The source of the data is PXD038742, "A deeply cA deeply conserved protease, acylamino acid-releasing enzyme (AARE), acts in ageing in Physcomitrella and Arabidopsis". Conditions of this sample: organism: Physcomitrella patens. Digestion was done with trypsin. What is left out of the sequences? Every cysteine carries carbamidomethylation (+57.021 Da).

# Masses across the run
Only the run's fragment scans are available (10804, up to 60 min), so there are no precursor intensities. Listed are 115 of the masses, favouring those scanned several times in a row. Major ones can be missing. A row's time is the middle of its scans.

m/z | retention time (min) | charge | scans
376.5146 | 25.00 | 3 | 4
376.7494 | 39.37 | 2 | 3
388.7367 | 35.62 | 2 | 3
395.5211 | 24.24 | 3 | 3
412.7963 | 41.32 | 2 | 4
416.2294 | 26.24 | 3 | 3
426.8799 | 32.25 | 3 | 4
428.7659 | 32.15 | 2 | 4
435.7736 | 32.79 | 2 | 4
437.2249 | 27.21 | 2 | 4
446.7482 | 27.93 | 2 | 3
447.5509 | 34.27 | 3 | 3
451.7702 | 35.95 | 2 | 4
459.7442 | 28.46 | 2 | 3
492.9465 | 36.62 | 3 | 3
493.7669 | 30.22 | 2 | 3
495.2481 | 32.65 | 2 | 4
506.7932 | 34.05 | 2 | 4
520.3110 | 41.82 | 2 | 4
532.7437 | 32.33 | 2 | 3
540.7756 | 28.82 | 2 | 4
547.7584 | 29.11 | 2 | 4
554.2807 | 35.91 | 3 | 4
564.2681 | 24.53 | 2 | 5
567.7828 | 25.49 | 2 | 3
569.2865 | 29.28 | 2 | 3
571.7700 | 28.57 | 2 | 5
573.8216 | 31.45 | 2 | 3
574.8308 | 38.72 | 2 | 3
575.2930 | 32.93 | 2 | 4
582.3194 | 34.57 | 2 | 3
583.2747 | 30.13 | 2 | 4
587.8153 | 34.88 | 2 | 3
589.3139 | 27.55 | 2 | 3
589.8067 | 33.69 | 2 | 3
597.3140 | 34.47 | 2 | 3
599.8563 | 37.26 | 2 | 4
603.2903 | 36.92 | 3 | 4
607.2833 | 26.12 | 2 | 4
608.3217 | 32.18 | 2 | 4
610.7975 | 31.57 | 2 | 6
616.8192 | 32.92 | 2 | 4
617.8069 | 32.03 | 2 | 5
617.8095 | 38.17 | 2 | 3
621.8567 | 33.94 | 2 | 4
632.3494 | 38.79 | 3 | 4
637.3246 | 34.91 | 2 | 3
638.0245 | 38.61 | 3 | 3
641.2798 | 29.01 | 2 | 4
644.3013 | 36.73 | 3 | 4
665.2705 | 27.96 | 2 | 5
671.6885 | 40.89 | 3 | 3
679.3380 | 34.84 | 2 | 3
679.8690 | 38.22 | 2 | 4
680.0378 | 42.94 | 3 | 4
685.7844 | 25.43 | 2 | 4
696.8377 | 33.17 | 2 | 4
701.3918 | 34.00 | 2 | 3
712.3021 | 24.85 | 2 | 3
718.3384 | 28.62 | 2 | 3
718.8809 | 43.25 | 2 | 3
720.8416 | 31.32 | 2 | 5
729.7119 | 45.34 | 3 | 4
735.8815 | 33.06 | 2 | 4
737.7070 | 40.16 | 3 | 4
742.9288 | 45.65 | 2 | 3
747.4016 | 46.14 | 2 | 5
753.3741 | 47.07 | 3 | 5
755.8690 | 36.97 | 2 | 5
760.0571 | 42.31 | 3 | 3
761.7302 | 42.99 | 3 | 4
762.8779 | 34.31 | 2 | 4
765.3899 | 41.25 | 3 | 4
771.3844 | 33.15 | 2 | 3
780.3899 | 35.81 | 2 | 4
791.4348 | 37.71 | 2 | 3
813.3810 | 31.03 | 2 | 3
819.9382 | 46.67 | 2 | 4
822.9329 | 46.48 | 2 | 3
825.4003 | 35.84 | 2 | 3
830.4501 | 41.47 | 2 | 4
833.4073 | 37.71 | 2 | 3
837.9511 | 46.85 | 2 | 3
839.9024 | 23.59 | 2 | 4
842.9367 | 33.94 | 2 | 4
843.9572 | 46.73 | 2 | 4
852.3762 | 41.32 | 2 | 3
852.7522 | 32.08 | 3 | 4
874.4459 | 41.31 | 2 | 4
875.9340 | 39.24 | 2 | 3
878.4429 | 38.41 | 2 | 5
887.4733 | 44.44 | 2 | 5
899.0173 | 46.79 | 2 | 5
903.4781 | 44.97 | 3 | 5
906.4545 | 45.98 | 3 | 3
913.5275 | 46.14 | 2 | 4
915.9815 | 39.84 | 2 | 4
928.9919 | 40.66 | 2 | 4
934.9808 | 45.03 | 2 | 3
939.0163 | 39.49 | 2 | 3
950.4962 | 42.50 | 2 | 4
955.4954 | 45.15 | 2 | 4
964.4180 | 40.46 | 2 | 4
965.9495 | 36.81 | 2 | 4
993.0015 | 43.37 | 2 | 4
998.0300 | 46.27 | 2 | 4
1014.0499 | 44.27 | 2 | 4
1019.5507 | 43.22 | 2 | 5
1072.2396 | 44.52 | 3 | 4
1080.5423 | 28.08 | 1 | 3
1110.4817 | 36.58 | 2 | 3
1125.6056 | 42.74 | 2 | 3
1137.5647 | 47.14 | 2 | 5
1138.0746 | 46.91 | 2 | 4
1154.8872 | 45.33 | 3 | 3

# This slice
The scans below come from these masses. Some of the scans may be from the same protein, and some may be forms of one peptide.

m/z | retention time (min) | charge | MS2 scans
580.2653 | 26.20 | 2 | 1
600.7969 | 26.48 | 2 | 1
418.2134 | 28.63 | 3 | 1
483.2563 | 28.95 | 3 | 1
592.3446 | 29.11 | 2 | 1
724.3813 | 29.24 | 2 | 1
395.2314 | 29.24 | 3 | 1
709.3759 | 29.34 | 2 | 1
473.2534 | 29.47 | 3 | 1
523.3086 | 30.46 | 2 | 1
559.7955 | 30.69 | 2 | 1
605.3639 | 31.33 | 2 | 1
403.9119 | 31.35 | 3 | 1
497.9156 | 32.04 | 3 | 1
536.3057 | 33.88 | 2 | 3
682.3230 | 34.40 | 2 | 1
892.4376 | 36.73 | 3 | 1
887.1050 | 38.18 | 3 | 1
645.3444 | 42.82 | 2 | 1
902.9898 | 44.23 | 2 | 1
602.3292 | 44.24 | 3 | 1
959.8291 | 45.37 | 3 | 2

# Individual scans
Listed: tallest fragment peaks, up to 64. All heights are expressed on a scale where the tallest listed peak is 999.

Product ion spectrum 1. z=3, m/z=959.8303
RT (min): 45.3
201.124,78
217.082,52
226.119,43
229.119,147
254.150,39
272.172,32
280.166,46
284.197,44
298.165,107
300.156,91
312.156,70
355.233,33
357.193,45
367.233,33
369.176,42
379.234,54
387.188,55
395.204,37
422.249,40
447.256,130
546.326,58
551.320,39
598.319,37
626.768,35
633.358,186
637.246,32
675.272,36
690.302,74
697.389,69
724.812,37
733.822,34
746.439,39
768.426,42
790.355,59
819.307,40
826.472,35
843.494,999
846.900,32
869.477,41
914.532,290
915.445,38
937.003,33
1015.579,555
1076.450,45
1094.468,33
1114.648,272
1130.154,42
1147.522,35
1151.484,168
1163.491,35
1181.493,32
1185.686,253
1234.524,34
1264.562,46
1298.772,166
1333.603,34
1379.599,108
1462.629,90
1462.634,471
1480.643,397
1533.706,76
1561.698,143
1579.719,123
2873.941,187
Fragment annotation: y8 843.49, y10 1015.58, b14-H2O 1462.63, b14 1480.64, y9 914.53, y11 1114.65, y12 1185.69, y6 633.36, b11 1151.48, y13 1298.77, b2 229.12, b15-H2O 1561.70, y4 447.26, b15 1579.72, b13 1379.60, b3 300.16, a2 201.12, b13²⁺ 690.30, b15²⁺ 790.36, y5 546.33, b4 387.19, internal DT 217.08, b12 1264.56, internal VIA 284.20, b4-H2O 369.18, b8 819.31, y8²⁺ 422.25, y7 746.44, internal PISVSN 598.32, y8-NH3 826.47, b16²⁺ 846.90
Assignment: IDASSDDDKGFLDTVIAVTAPISVSNVK, confident
Source protein: Ribophorin II (LOC112285136, A0A7I4EE22, Physcomitrium patens)

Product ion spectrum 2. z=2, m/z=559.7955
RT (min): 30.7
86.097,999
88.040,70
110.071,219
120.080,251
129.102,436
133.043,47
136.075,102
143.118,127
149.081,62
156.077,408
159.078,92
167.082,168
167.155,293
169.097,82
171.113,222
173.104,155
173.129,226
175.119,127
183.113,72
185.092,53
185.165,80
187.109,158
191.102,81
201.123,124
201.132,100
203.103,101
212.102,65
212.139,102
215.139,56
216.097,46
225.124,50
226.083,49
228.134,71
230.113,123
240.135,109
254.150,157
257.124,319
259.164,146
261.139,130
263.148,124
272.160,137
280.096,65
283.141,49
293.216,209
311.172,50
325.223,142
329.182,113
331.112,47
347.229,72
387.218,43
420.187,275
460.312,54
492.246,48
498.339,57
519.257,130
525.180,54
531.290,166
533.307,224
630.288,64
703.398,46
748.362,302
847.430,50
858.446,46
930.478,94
Fragment annotation: immonium L/I 86.10, y1 156.08, y2 257.12, y6 748.36, y3 420.19, internal TV-CO 173.13, b2 171.11, immonium H 110.07, b3-H2O 254.15, b3 272.16, y4 519.26, a2 143.12, internal TV 201.12, internal TQ 230.11, internal VTQ 329.18, immonium Y 136.08, internal GT 159.08, internal TV-H2O 183.11, internal QV 228.13, internal TQ-H2O 212.10, y5-NH3 630.29, y7 847.43, internal VTQ-H2O 311.17, internal TQVY 492.25
Assignment: IGTVTQVYTH, confident
Source protein: KOW domain-containing protein (LOC112292437, A0A2K1JDI9, Physcomitrium patens)

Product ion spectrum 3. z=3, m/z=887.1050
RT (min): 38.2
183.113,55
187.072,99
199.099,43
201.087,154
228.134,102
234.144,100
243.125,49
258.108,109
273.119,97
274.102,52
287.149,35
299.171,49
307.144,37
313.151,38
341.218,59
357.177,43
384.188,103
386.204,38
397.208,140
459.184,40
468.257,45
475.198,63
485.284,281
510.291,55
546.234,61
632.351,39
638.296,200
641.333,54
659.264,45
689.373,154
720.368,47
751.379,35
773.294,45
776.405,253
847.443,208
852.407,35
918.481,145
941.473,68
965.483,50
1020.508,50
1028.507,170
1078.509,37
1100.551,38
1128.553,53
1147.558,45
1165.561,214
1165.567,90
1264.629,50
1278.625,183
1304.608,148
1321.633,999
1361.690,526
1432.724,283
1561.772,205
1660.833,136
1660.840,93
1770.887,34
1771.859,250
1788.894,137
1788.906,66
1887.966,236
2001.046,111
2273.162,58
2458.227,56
Fragment annotation: y12 1361.69, y13 1432.72, y16-NH3 1771.86, y17 1887.97, y14 1561.77, y9 1028.51, b2 201.09, y3 397.21, y16 1788.89, y15 1660.83, y18 2001.05, b3 258.11, internal VQ 228.13, y2 234.14, internal EG 187.07, internal SGQ 273.12, y10 1165.57, y8 941.47, internal QIV 341.22, y21 2273.16, y4 510.29, y5 641.33, internal GES 274.10, y11 1264.63, internal GQI 299.17, b7 659.26, y10-H2O 1147.56, internal QVE 357.18, internal SGQI 386.20, y16-H2O 1770.89
Assignment: AEGESGQIVQVEAPVHSSNVMLYSK, confident
Source protein: KOW domain-containing protein (LOC112292437, A0A2K1JDI9, Physcomitrium patens)

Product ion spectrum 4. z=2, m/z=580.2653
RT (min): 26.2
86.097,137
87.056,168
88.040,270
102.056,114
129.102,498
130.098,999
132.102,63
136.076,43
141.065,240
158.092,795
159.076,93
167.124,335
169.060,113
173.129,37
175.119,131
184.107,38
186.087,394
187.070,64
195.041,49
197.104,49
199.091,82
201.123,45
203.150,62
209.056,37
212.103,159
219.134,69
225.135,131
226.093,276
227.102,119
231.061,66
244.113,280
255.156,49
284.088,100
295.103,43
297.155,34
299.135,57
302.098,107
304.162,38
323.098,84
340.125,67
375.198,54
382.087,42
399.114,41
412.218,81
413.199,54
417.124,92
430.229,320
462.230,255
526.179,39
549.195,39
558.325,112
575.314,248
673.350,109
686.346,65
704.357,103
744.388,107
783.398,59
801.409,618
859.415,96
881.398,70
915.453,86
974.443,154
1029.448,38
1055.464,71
Fragment annotation: a2 158.09, b2 186.09, y4 430.23, immonium D 88.04, a1 87.06, y9 974.44, immonium L/I 86.10, b2-NH3 169.06, y5 558.33, y6 673.35, internal ADD 302.10, y7 744.39, b3-NH3 284.09, y8 859.42, internal DDAD 417.12, y4-H2O 412.22, y2 219.13, y1 132.10, internal PNS 299.14, y4-NH3 413.20, y2-H2O 201.12, b4-NH3 399.11
Assignment: NADDADKPNSL, confident
Source protein: Uncharacterized protein (LOC112291319, A0A2K1JH07, Physcomitrium patens)
Further peaks fit a co-eluting peptide: ENNPELSAER (2+, m/z 579.77): y1 175.12, y2 304.16, y3 375.20, y4 462.23, y5 575.31, y6 704.36, y7 801.41, y8 915.45

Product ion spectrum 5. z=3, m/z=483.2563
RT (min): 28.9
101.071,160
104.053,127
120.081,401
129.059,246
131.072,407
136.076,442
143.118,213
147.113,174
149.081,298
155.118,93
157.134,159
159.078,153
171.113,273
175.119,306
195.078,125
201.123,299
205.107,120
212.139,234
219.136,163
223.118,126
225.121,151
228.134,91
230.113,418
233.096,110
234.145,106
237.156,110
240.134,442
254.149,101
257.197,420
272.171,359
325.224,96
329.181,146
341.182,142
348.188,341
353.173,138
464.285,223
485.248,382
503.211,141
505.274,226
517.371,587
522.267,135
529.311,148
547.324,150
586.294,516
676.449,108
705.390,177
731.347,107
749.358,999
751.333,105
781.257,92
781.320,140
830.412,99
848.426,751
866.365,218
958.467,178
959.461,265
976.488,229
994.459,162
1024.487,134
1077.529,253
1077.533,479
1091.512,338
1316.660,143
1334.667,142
Relative to scan 2, the neutral mass is about 329.17 Da heavier. Shared peaks include scan 2's b2. Moved by the same mass: that scan's y1 to 485.25 (y4 here), y2 to 586.29 (y5 here), y3 to 749.36 (y6 here), y4 to 848.43 (y7 here), y6 to 1077.53 (y9 here).
Fragment annotation: y6 749.36, y7 848.43, y5 586.29, y9 1077.53, immonium Y 136.08, y4 485.25, y3 348.19, b2 171.11, y8-NH3 959.46, y8 976.49, a2 143.12, y8-H2O 958.47, y1 147.11, immonium Q 101.07, internal VTQ 329.18, y12-H2O 1316.66, y12 1334.67, y6-H2O 731.35, y2 234.15, b3-H2O 254.15, y7-H2O 830.41
Assignment: IGTVTQVYTHNSK, confident
Source protein: KOW domain-containing protein (LOC112292437, A0A2K1JDI9, Physcomitrium patens)
Further peaks fit a co-eluting peptide: MEVPKDNDSPYR (3+, m/z 484.23): y1 175.12, y4 522.27, y6 751.33, y7 866.37, y8 994.46, y9 1091.51

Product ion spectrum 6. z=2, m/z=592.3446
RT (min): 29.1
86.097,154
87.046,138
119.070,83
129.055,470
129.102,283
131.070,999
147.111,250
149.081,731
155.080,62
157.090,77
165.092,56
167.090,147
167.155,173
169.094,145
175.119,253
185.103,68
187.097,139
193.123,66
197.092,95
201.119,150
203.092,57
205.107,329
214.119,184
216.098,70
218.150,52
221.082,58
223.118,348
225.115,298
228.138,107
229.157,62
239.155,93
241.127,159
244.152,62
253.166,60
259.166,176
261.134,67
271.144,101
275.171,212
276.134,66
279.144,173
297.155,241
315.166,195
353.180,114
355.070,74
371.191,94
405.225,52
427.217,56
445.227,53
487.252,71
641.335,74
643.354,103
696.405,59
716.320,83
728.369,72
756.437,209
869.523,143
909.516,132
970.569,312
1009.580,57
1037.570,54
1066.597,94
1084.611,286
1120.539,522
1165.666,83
Fragment annotation: y9 970.57, y10 1084.61, y1-H2O 129.10, y1 147.11, b3-H2O 297.16, y3 275.17, y7 756.44, b3 315.17, b2 214.12, immonium L/I 86.10, y8 869.52, b8 909.52, y6 643.35, b2-NH3 197.09, y10-H2O 1066.60, y5 487.25, a10 1009.58, b10 1037.57, y2 218.15
Assignment: VNTLIRPDGAK, confident
Source protein: Large ribosomal subunit protein uL23 N-terminal domain-containing protein (LOC112290056, A9S3T5, Physcomitrium patens)

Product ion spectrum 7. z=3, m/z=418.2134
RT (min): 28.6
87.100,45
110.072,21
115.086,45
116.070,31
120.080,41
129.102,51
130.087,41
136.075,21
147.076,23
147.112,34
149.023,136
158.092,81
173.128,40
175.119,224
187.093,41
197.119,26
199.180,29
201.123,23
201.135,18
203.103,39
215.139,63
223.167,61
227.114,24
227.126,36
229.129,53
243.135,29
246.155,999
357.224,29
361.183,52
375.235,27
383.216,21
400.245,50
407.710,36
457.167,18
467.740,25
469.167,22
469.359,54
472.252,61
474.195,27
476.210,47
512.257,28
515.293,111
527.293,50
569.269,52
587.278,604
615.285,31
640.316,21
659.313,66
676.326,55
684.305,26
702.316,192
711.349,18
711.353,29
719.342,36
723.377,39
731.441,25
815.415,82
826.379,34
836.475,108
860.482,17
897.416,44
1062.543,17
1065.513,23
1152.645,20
Fragment annotation: y2 246.16, y1 175.12, y1-NH3 158.09, a2 215.14, y2-NH3 229.13, y8 897.42, y7 826.38, b2 243.14, y6 711.35, y4 512.26, y5 640.32, y3 383.22, immonium H 110.07
Assignment: IELADAQEHAR, confident
Source protein: WPP domain-containing protein (LOC112288719, A0A2K1JUZ0, Physcomitrium patens)

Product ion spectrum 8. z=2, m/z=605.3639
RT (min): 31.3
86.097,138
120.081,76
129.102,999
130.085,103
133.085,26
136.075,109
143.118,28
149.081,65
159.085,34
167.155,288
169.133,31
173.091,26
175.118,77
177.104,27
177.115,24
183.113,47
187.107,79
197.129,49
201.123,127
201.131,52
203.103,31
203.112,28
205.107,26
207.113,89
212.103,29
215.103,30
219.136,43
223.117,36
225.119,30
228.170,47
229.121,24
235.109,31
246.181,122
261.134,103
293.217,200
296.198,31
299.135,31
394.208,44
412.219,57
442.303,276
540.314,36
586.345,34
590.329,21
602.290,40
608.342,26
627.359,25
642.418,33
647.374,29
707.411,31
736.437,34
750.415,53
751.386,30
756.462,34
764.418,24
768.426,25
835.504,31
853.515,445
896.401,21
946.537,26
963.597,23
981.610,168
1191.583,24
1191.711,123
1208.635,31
Fragment annotation: y1-H2O 129.10, y8 853.52, y4 442.30, y9 981.61, immonium L/I 86.10, a2 201.12, y2 246.18, y1-NH3 130.09, internal PNSL 412.22, b7-H2O 750.42, y2-H2O 228.17, y7 756.46, y6 642.42, y8-H2O 835.50, internal PNS 299.14, internal PVV 296.20, b9-H2O 946.54, internal PNSLPV 608.34, b7 768.43, b2 229.12, y9-H2O 963.60
Assignment: EVKPNSLPVVK, confident
Source protein: KOW domain-containing protein (LOC112292437, A0A2K1JDI9, Physcomitrium patens)

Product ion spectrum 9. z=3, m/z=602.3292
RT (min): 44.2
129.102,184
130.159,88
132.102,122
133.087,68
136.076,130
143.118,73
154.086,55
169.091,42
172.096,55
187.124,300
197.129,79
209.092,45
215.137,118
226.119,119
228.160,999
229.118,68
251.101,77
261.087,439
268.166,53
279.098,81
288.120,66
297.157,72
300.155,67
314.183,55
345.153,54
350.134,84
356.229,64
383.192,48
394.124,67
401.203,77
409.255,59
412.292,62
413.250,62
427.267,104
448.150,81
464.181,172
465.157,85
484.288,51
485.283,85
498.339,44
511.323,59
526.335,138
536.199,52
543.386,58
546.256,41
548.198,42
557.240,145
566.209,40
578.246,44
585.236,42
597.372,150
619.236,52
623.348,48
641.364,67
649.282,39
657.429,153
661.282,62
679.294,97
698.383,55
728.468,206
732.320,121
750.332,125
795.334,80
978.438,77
Fragment annotation: y7 728.47, y6 657.43, immonium Y 136.08, b7 750.33, y1 132.10, b7-H2O 732.32, b2 215.14, internal ANKI 427.27, b6 679.29, internal ADY 350.13, b2-H2O 197.13, b4 401.20, b9 978.44, internal DAL 300.16, internal DYD 394.12, internal TAD 288.12, internal NKI 356.23, b6-H2O 661.28, internal VANK 413.25, internal KIGI 412.29, y5 543.39, internal ANK 314.18, b3-H2O 268.17, b4-H2O 383.19, b5-H2O 546.26
Assignment: LTADYDALDVANKIGII, confident
Source protein: Large ribosomal subunit protein uL23 N-terminal domain-containing protein (LOC112290056, A9S3T5, Physcomitrium patens)

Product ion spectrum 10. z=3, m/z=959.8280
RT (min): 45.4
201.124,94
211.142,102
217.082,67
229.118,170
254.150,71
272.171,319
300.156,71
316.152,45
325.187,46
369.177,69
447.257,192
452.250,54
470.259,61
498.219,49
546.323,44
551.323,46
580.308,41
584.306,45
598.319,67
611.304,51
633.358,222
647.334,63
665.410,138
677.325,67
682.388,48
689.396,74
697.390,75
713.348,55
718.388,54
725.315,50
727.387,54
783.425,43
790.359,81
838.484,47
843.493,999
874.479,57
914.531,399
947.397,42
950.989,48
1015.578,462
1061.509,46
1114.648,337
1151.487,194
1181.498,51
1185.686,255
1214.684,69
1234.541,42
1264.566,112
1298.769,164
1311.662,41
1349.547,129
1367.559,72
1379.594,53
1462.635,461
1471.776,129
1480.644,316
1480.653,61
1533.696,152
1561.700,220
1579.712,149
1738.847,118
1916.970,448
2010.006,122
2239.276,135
The same precursor as scan 1 and at about the same time. Shared peaks include that scan's y5, y6, y8, y9, y10, y11, y12 and y13.
Fragment annotation: y8 843.49, y10 1015.58, b14-H2O 1462.64, y9 914.53, y11 1114.65, b14 1480.64, y12 1185.69, y6 633.36, b15-H2O 1561.70, b11 1151.49, y4 447.26, b2 229.12, y13 1298.77, b15 1579.71, b12 1264.57, a2 201.12, b15²⁺ 790.36, b3 300.16, b4-H2O 369.18, internal DT 217.08, internal PISVSN 598.32, b13 1379.59, internal DTV 316.15, y5 546.32, b9 947.40
Assignment: IDASSDDDKGFLDTVIAVTAPISVSNVK, confident
Source protein: Ribophorin II (LOC112285136, A0A7I4EE22, Physcomitrium patens)

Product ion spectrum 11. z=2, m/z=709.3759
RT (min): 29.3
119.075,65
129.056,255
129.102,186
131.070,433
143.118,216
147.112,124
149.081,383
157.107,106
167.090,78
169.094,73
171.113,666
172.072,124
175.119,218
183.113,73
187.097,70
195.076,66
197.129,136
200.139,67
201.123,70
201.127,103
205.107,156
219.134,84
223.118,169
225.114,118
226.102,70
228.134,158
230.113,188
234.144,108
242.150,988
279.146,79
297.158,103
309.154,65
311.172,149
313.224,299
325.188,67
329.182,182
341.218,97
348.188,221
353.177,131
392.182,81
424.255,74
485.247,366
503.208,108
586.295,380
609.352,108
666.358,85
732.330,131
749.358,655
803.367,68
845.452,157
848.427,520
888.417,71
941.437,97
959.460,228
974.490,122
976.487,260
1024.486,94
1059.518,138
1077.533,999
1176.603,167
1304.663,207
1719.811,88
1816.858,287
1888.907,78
Fragment annotation: y9 1077.53, b3 242.15, b2 171.11, y6 749.36, y7 848.43, y5 586.30, y4 485.25, a4 313.22, y8 976.49, y8-NH3 959.46, y3 348.19, a2 143.12, y12 1304.66, internal TQ 230.11, y1-H2O 129.10, internal VTQ 329.18, y10 1176.60, internal QV 228.13, internal VTQ-H2O 311.17, y9-H2O 1059.52, y6-NH3 732.33, y1 147.11, y2 234.14, b4 341.22, b5-H2O 424.26, internal VT-H2O 183.11, internal VT 201.12, internal QV-CO 200.14
Assignment: IGAVTQVYTHNSK, confident
Source protein: a variant or close relative of KOW domain-containing protein (LOC112292437, A0A2K1JDI9, Physcomitrium patens)

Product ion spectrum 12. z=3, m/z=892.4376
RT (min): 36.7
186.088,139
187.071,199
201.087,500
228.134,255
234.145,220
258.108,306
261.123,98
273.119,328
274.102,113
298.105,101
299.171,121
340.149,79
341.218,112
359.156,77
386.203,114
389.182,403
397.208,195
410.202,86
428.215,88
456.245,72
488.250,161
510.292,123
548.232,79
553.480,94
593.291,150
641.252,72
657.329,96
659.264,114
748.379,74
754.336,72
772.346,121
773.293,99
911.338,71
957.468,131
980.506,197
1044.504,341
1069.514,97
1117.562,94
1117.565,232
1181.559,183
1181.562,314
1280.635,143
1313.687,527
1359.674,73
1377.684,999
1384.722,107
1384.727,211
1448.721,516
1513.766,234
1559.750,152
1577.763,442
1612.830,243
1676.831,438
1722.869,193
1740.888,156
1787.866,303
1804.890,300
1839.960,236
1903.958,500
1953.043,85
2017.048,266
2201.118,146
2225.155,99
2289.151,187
Against scan 3, this peptide measures about 16.00 Da heavier. The peaks in common include scan 3's b2, b3, b7, y2, y3 and y4. Shifted by that mass: that scan's y5 to 657.33, y8 to 957.47, y9 to 1044.50, y10 to 1181.56, y11 to 1280.64.
Fragment annotation: y12 1377.68, y12-CH4SO 1313.69, y13 1448.72, y17 1903.96, b2 201.09, y14 1577.76, y15 1676.83, y9 1044.50, internal SGQ 273.12, y10 1181.56, b3 258.11, b18-H2O 1787.87, y16 1804.89, y18 2017.05, internal VQ 228.13, y15-CH4SO 1612.83, y17-CH4SO 1839.96, y14-CH4SO 1513.77, y10-CH4SO 1117.57, y2 234.15, internal EG 187.07, y9-CH4SO 980.51, y3 397.21, y21 2289.15, y16-CH4SO 1740.89, y14-H2O 1559.75, y11 1280.64, internal GQ 186.09, y8 957.47, y4 510.29, internal GQI 299.17, b8 772.35, b7 659.26, internal SGQI 386.20, internal GES 274.10, internal QIV 341.22, y13-CH4SO 1384.72, y21-CH4SO 2225.16, y5 657.33, internal QVEA 428.22, y18-CH4SO 1953.04, y12-H2O 1359.67, b7-H2O 641.25, internal VQVE 456.25, b8-H2O 754.34
Assignment: AEGESGQIVQVEAPVHSSNVM(+15.99)LYSK, confident
Source protein: KOW domain-containing protein (LOC112292437, A0A2K1JDI9, Physcomitrium patens)

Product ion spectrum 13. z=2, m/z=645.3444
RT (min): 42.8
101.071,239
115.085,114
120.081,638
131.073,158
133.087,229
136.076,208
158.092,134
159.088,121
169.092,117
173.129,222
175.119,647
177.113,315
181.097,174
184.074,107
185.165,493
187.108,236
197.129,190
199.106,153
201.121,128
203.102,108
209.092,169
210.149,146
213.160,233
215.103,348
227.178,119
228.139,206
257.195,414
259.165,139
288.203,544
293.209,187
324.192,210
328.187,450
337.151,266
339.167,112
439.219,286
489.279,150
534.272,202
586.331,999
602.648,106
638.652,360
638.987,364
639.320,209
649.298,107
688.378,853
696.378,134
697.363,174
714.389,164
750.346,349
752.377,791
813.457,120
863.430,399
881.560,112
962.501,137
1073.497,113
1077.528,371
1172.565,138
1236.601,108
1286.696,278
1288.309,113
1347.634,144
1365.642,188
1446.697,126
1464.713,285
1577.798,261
Fragment annotation: y1 175.12, y2 288.20, a2 185.17, b3 328.19, y7 863.43, y9 1077.53, y6 750.35, b2 213.16, y4 534.27, y8 962.50, y1-NH3 158.09, y5 649.30
Assignment: VLDVLTDMDLR, confident
Source protein: PROP1-like PPR domain-containing protein (LOC112289737, A0A2K1JQS6, Physcomitrium patens)

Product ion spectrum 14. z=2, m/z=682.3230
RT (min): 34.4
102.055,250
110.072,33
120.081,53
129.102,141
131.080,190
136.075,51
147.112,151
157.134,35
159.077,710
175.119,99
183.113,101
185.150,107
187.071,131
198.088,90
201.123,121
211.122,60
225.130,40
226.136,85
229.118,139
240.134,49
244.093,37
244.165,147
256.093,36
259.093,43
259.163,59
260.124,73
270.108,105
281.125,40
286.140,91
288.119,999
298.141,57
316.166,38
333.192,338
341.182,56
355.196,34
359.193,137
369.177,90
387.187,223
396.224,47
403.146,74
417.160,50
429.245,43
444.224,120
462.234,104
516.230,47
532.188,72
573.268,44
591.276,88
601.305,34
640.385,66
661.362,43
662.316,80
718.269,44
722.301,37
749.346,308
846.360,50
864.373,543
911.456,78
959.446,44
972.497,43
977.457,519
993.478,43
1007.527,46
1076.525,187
Fragment annotation: b3 288.12, b2 159.08, y7 864.37, y8 977.46, y2 333.19, y6 749.35, immonium E 102.06, b4 387.19, a2 131.08, y9 1076.53, y1 147.11, y1-H2O 129.10, internal EV 229.12, a4 359.19, internal GE 187.07, internal EV-CO 201.12, y3-H2O 444.22, b3-H2O 270.11, y3 462.23, internal GEV 286.14, b4-H2O 369.18, y4 591.28, y5 662.32, internal DSAE 403.15, a3 260.12, y7-H2O 846.36, internal SAEE 417.16, y4-H2O 573.27, y8-H2O 959.45, internal EE 259.09, y2-NH3 316.17
Assignment: TGEVIDSAEEWK, confident
Source protein: KOW domain-containing protein (LOC112292437, A0A2K1JDI9, Physcomitrium patens)

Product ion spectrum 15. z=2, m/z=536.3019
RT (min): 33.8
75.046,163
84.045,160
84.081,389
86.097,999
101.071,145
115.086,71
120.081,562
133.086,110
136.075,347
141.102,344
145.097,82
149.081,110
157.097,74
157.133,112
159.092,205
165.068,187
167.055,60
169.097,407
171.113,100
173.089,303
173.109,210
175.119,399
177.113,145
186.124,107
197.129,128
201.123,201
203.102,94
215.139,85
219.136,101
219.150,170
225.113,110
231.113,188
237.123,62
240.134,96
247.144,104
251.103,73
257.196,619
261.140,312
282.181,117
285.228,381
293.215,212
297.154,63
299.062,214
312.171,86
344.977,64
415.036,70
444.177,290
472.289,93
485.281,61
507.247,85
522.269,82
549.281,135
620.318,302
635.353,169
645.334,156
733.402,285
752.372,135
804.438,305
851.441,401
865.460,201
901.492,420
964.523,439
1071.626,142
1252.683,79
Fragment annotation: immonium L/I 86.10, y8 901.49, y1 175.12, y7 804.44, y5 620.32, y6 733.40, y4 549.28, internal PAL 282.18, b2 171.11, internal APA 240.13
Assignment: VAPALATCIR, confident
Source protein: WPP domain-containing protein (LOC112288719, A0A2K1JUZ0, Physcomitrium patens)

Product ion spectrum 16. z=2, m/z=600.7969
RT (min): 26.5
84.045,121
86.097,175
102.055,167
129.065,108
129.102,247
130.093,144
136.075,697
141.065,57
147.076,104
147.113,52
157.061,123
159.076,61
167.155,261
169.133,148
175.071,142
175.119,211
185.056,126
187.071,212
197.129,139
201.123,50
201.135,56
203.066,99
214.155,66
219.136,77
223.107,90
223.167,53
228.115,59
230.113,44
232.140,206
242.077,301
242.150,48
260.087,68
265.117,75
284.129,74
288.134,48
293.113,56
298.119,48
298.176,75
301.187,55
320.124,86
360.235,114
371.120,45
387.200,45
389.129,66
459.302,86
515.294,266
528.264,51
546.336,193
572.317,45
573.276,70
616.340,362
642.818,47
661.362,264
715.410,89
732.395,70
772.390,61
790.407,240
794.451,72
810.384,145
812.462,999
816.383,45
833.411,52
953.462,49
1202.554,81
Fragment annotation: y8 812.46, y6 616.34, b3-H2O 242.08, y5 515.29, y1 175.12, immonium E 102.06, a2 175.07, b2-H2O 185.06, immonium E-H2O 84.05, b2 203.07, y7 715.41, internal PVT 298.18, y8-H2O 794.45, b3 260.09, b4 389.13, b4-H2O 371.12
Assignment: DSGEPVTPTAAR, confident
Source protein: WPP domain-containing protein (LOC112288719, A0A2K1JUZ0, Physcomitrium patens)

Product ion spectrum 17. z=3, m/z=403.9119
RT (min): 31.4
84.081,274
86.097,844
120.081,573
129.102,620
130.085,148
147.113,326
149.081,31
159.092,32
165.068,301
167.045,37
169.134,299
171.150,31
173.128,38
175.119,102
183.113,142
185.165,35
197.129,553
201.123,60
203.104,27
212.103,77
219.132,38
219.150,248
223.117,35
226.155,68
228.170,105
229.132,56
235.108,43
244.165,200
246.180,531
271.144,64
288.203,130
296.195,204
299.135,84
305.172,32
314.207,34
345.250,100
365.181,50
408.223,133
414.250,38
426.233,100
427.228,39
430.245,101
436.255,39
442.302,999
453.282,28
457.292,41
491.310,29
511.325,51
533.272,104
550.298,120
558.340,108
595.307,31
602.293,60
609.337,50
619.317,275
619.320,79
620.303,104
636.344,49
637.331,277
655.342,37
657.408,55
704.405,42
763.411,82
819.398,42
Fragment annotation: y4 442.30, immonium L/I 86.10, y1-H2O 129.10, y2 246.18, y1 147.11, b6-H2O 637.33, immonium K-NH3 84.08, internal PVV 296.20, y1-NH3 130.09, b5-H2O 550.30, y2-H2O 228.17, y3 345.25, internal PNS 299.14, a2 201.12, internal KPNS 427.23, b4-H2O 436.26, y3²⁺ 173.13, b6 655.34, y9²⁺ 491.31
Assignment: EVKPNSLPVVK, confident
Source protein: KOW domain-containing protein (LOC112292437, A0A2K1JDI9, Physcomitrium patens)

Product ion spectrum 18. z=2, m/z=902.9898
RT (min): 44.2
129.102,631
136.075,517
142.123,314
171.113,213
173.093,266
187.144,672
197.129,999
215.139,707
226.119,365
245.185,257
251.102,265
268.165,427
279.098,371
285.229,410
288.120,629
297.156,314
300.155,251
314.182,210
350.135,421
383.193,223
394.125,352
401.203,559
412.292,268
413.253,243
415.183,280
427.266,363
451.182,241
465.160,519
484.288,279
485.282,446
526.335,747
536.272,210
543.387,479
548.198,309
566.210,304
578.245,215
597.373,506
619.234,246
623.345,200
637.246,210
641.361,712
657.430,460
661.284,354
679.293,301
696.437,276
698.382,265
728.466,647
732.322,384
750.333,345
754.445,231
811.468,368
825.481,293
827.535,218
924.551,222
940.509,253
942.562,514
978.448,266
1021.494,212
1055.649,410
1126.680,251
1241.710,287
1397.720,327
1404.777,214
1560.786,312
The same neutral mass as scan 9, at another charge and at about the same time. Shared peaks include scan 9's b2, b4, b6, b7, b9, y5, y6 and y7.
Fragment annotation: b2-H2O 197.13, b2 215.14, a2 187.14, y7 728.47, internal TAD 288.12, b4 401.20, internal ADYD 465.16, immonium Y 136.08, y9 942.56, y5 543.39, y6 657.43, b3-H2O 268.17, internal ADY 350.14, y10 1055.65, b7-H2O 732.32, internal DY 279.10, internal ANKI 427.27, b6-H2O 661.28, internal DYD 394.13, b7 750.33, b15 1560.79, b6 679.29, y12 1241.71, internal DALD 415.18, internal KIGI 412.29, internal TA 173.09, b9 978.45, internal DY-CO 251.10, y2 245.19, internal DAL 300.16, y11 1126.68, internal VANK 413.25, internal TADY 451.18, b4-H2O 383.19, y9-H2O 924.55, y8 827.54, y13 1404.78, internal VA 171.11, internal ANK 314.18
Assignment: LTADYDALDVANKIGII, confident
Source protein: Large ribosomal subunit protein uL23 N-terminal domain-containing protein (LOC112290056, A9S3T5, Physcomitrium patens)

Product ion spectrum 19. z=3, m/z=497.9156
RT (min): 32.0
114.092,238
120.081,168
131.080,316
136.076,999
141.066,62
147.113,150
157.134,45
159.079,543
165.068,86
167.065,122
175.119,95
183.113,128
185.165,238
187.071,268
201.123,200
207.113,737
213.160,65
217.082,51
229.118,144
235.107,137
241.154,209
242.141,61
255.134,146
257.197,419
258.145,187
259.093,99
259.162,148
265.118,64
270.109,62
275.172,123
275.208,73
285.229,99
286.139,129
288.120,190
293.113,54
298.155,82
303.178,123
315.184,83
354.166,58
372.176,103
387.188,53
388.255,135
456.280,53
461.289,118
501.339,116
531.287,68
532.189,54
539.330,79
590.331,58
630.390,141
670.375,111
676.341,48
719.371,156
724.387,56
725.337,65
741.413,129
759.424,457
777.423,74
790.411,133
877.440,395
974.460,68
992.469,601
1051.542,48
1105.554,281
Against scan 14, the neutral mass is about 128.09 Da heavier. The peaks in common include scan 14's b2, b3, b4 and y1. Shifted by that mass: scan 14's y2 to 461.29 (y3 here), y3 to 590.33 (y4 here), y4 to 719.37 (y5 here), y5 to 790.41 (y6 here), y6 to 877.44 (y7 here).
Fragment annotation: y8 992.47, b2 159.08, y2-H2O 257.20, y7 877.44, a2 131.08, y9 1105.55, b3 288.12, y5 719.37, y1 147.11, y6 790.41, internal GEV 286.14, y3 461.29, y2 275.21, y8-H2O 974.46, b2-H2O 141.07, b3-H2O 270.11, y4 590.33, b4 387.19
Assignment: TGEVIDSAEEWKK, confident
Source protein: KOW domain-containing protein (LOC112292437, A0A2K1JDI9, Physcomitrium patens)

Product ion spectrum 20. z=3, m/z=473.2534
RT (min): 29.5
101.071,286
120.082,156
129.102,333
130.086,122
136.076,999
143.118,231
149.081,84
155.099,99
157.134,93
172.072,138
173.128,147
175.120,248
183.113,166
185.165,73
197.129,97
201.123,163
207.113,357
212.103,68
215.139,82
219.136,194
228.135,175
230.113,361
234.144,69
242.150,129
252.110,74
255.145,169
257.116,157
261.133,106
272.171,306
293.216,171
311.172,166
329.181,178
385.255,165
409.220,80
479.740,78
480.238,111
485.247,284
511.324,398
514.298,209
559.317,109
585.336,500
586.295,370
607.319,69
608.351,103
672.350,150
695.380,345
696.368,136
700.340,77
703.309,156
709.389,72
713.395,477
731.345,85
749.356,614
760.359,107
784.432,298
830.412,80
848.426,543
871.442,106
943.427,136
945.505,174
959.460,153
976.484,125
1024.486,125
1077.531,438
Same neutral mass as scan 11, in a different charge state and at about the same time. Shared peaks include scan 11's b3, y2, y4, y5, y6, y7, y8 and y9.
Fragment annotation: immonium Y 136.08, y6 749.36, y7 848.43, y9 1077.53, y5 586.30, y1-H2O 129.10, immonium Q 101.07, y4 485.25, a2 143.12, internal VTQ 329.18, internal GAV 228.14, internal VTQ-H2O 311.17, y8-NH3 959.46, b3 242.15, y8 976.48, y1-NH3 130.09, y6-H2O 731.35, y7-H2O 830.41, y8-H2O²⁺ 479.74, y2 234.14
Assignment: IGAVTQVYTHNSK, confident
Source protein: a variant or close relative of KOW domain-containing protein (LOC112292437, A0A2K1JDI9, Physcomitrium patens)

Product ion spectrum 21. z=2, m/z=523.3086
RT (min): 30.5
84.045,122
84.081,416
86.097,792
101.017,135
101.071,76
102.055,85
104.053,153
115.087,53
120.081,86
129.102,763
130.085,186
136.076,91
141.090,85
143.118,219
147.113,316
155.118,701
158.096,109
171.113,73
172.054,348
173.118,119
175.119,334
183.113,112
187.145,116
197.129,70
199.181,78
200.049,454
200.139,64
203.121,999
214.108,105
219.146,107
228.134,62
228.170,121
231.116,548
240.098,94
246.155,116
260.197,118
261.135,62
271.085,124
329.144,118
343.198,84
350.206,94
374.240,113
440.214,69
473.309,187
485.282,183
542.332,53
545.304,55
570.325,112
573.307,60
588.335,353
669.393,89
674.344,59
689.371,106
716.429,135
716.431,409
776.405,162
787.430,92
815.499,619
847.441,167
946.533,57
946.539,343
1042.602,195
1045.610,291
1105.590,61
Fragment annotation: a2 203.12, immonium L/I 86.10, y1-H2O 129.10, y7 815.50, b2 231.12, immonium K-NH3 84.08, y6 716.43, y5 588.34, y8 946.54, y1 147.11, parent 1045.61, y4 473.31, y1-NH3 130.09, immonium M 104.05, internal VK 228.17, internal DVN 329.14, y2 260.20, y3 374.24, y5-H2O 570.33, y6-NH3²⁺ 350.21, internal VKD 343.20, internal NL-CO 200.14, internal NL 228.13, b5 573.31
Assignment: VMVKDVNLK, confident
Source protein: KOW domain-containing protein (LOC112292437, A0A2K1JDI9, Physcomitrium patens)

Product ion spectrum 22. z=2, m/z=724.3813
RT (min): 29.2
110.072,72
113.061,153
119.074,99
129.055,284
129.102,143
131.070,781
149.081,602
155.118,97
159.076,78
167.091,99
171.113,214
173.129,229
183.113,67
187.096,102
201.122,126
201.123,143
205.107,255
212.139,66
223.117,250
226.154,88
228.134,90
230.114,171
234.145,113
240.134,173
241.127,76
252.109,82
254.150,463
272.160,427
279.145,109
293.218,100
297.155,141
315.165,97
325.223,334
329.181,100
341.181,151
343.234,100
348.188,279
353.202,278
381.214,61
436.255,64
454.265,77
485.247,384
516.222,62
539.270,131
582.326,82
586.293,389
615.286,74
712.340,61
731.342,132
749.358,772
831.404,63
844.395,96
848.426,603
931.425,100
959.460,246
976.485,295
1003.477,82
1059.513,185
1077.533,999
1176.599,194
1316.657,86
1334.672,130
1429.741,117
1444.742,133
The same neutral mass as scan 5, at another charge and at about the same time. Shared peaks include that scan's y3, y4, y5, y6, y7, y8, y9 and y12.
Fragment annotation: y9 1077.53, y6 749.36, y7 848.43, b3-H2O 254.15, b3 272.16, y5 586.29, y4 485.25, y8 976.49, y3 348.19, y8-NH3 959.46, internal TV-CO 173.13, b2 171.11, y10 1176.60, y9-H2O 1059.51, internal TQ 230.11, internal TV 201.12, y1-H2O 129.10, y6-H2O 731.34, y9²⁺ 539.27, y12 1334.67, y2 234.15, internal VTQ 329.18, internal QV 228.13, y12-H2O 1316.66, b6-H2O 582.33, internal HN 252.11, internal GT 159.08, b5-H2O 454.27, immonium H 110.07, internal TV-H2O 183.11, y7-NH3 831.40, internal YTHN 516.22
Assignment: IGTVTQVYTHNSK, confident
Source protein: KOW domain-containing protein (LOC112292437, A0A2K1JDI9, Physcomitrium patens)

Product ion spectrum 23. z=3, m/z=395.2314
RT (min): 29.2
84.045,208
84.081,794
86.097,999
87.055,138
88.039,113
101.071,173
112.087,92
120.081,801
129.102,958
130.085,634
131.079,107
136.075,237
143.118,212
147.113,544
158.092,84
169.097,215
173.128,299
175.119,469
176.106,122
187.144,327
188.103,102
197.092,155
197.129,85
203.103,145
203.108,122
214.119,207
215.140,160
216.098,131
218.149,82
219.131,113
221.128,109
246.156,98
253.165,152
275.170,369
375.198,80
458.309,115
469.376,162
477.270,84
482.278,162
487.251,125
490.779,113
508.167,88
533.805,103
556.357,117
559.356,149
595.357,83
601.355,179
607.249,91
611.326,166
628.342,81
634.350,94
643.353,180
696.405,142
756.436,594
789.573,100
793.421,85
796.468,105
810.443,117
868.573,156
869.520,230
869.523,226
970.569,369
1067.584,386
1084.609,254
The same neutral mass as scan 6, at another charge and at about the same time. The peaks in common include that scan's y2, y3, y5, y6, y7, y8, y9 and y10.
Fragment annotation: immonium L/I 86.10, y1-H2O 129.10, immonium K-NH3 84.08, y1-NH3 130.09, y7 756.44, y1 147.11, y10-NH3 1067.58, y3 275.17, y9 970.57, y10 1084.61, y8 869.52, b2 214.12, y6 643.35, b2-NH3 197.09, immonium N 87.06, y5 487.25, immonium D 88.04, y10-H2O²⁺ 533.81, immonium R-NH3 112.09, y9-NH3²⁺ 477.27, y2 218.15
Assignment: VNTLIRPDGAK, confident
Source protein: Large ribosomal subunit protein uL23 N-terminal domain-containing protein (LOC112290056, A9S3T5, Physcomitrium patens)

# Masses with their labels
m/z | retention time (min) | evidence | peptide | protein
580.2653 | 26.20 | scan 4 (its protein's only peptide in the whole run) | NADDADKPNSL | Uncharacterized protein (A0A2K1JH07) (rests on one peptide)
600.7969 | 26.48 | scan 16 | DSGEPVTPTAAR | WPP domain-containing protein (A0A2K1JUZ0)
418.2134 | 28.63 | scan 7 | IELADAQEHAR | WPP domain-containing protein (A0A2K1JUZ0)
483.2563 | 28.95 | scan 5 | IGTVTQVYTHNSK | KOW domain-containing protein (A0A2K1JDI9)
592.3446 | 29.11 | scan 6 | VNTLIRPDGAK | Large ribosomal subunit protein uL23 N-terminal domain-containing protein (A9S3T5)
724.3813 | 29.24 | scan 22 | IGTVTQVYTHNSK | KOW domain-containing protein (A0A2K1JDI9)
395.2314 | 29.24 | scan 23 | VNTLIRPDGAK | Large ribosomal subunit protein uL23 N-terminal domain-containing protein (A9S3T5)
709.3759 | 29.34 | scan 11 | IGAVTQVYTHNSK | a variant or close relative of KOW domain-containing protein (A0A2K1JDI9)
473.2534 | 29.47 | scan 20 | IGAVTQVYTHNSK | a variant or close relative of KOW domain-containing protein (A0A2K1JDI9)
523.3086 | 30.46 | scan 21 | VMVKDVNLK | KOW domain-containing protein (A0A2K1JDI9)
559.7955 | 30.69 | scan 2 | IGTVTQVYTH | KOW domain-containing protein (A0A2K1JDI9)
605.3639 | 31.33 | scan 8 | EVKPNSLPVVK | KOW domain-containing protein (A0A2K1JDI9)
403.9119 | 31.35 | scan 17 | EVKPNSLPVVK | KOW domain-containing protein (A0A2K1JDI9)
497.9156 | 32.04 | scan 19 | TGEVIDSAEEWKK | KOW domain-containing protein (A0A2K1JDI9)
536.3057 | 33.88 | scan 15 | VAPALATCIR | WPP domain-containing protein (A0A2K1JUZ0)
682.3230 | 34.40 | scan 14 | TGEVIDSAEEWK | KOW domain-containing protein (A0A2K1JDI9)
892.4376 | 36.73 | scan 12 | AEGESGQIVQVEAPVHSSNVM(+15.99)LYSK | KOW domain-containing protein (A0A2K1JDI9)
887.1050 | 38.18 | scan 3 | AEGESGQIVQVEAPVHSSNVMLYSK | KOW domain-containing protein (A0A2K1JDI9)
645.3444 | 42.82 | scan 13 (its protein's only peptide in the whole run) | VLDVLTDMDLR | PROP1-like PPR domain-containing protein (A0A2K1JQS6) (rests on one peptide)
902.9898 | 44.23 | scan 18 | LTADYDALDVANKIGII | Large ribosomal subunit protein uL23 N-terminal domain-containing protein (A9S3T5)
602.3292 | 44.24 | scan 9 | LTADYDALDVANKIGII | Large ribosomal subunit protein uL23 N-terminal domain-containing protein (A9S3T5)
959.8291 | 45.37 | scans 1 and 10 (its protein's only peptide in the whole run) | IDASSDDDKGFLDTVIAVTAPISVSNVK | Ribophorin II (A0A7I4EE22) (rests on one peptide)

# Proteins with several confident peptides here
- Scans 2, 3, 5, 8, 11, 12, 14, 17, 19, 20, 21 and 22: 8 peptides of KOW domain-containing protein (LOC112292437, A0A2K1JDI9, Physcomitrium patens) or of its close relatives.
- Scans 6, 9, 18 and 23: 2 peptides of Large ribosomal subunit protein uL23 N-terminal domain-containing protein (LOC112290056, A9S3T5, Physcomitrium patens). These scans cover residues 124-134 and 140-156 of its 156 residues.
- Scans 7, 15 and 16: 3 peptides of WPP domain-containing protein (LOC112288719, A0A2K1JUZ0, Physcomitrium patens). These scans cover residues 56-66, 112-123 and 439-448 of its 580 residues.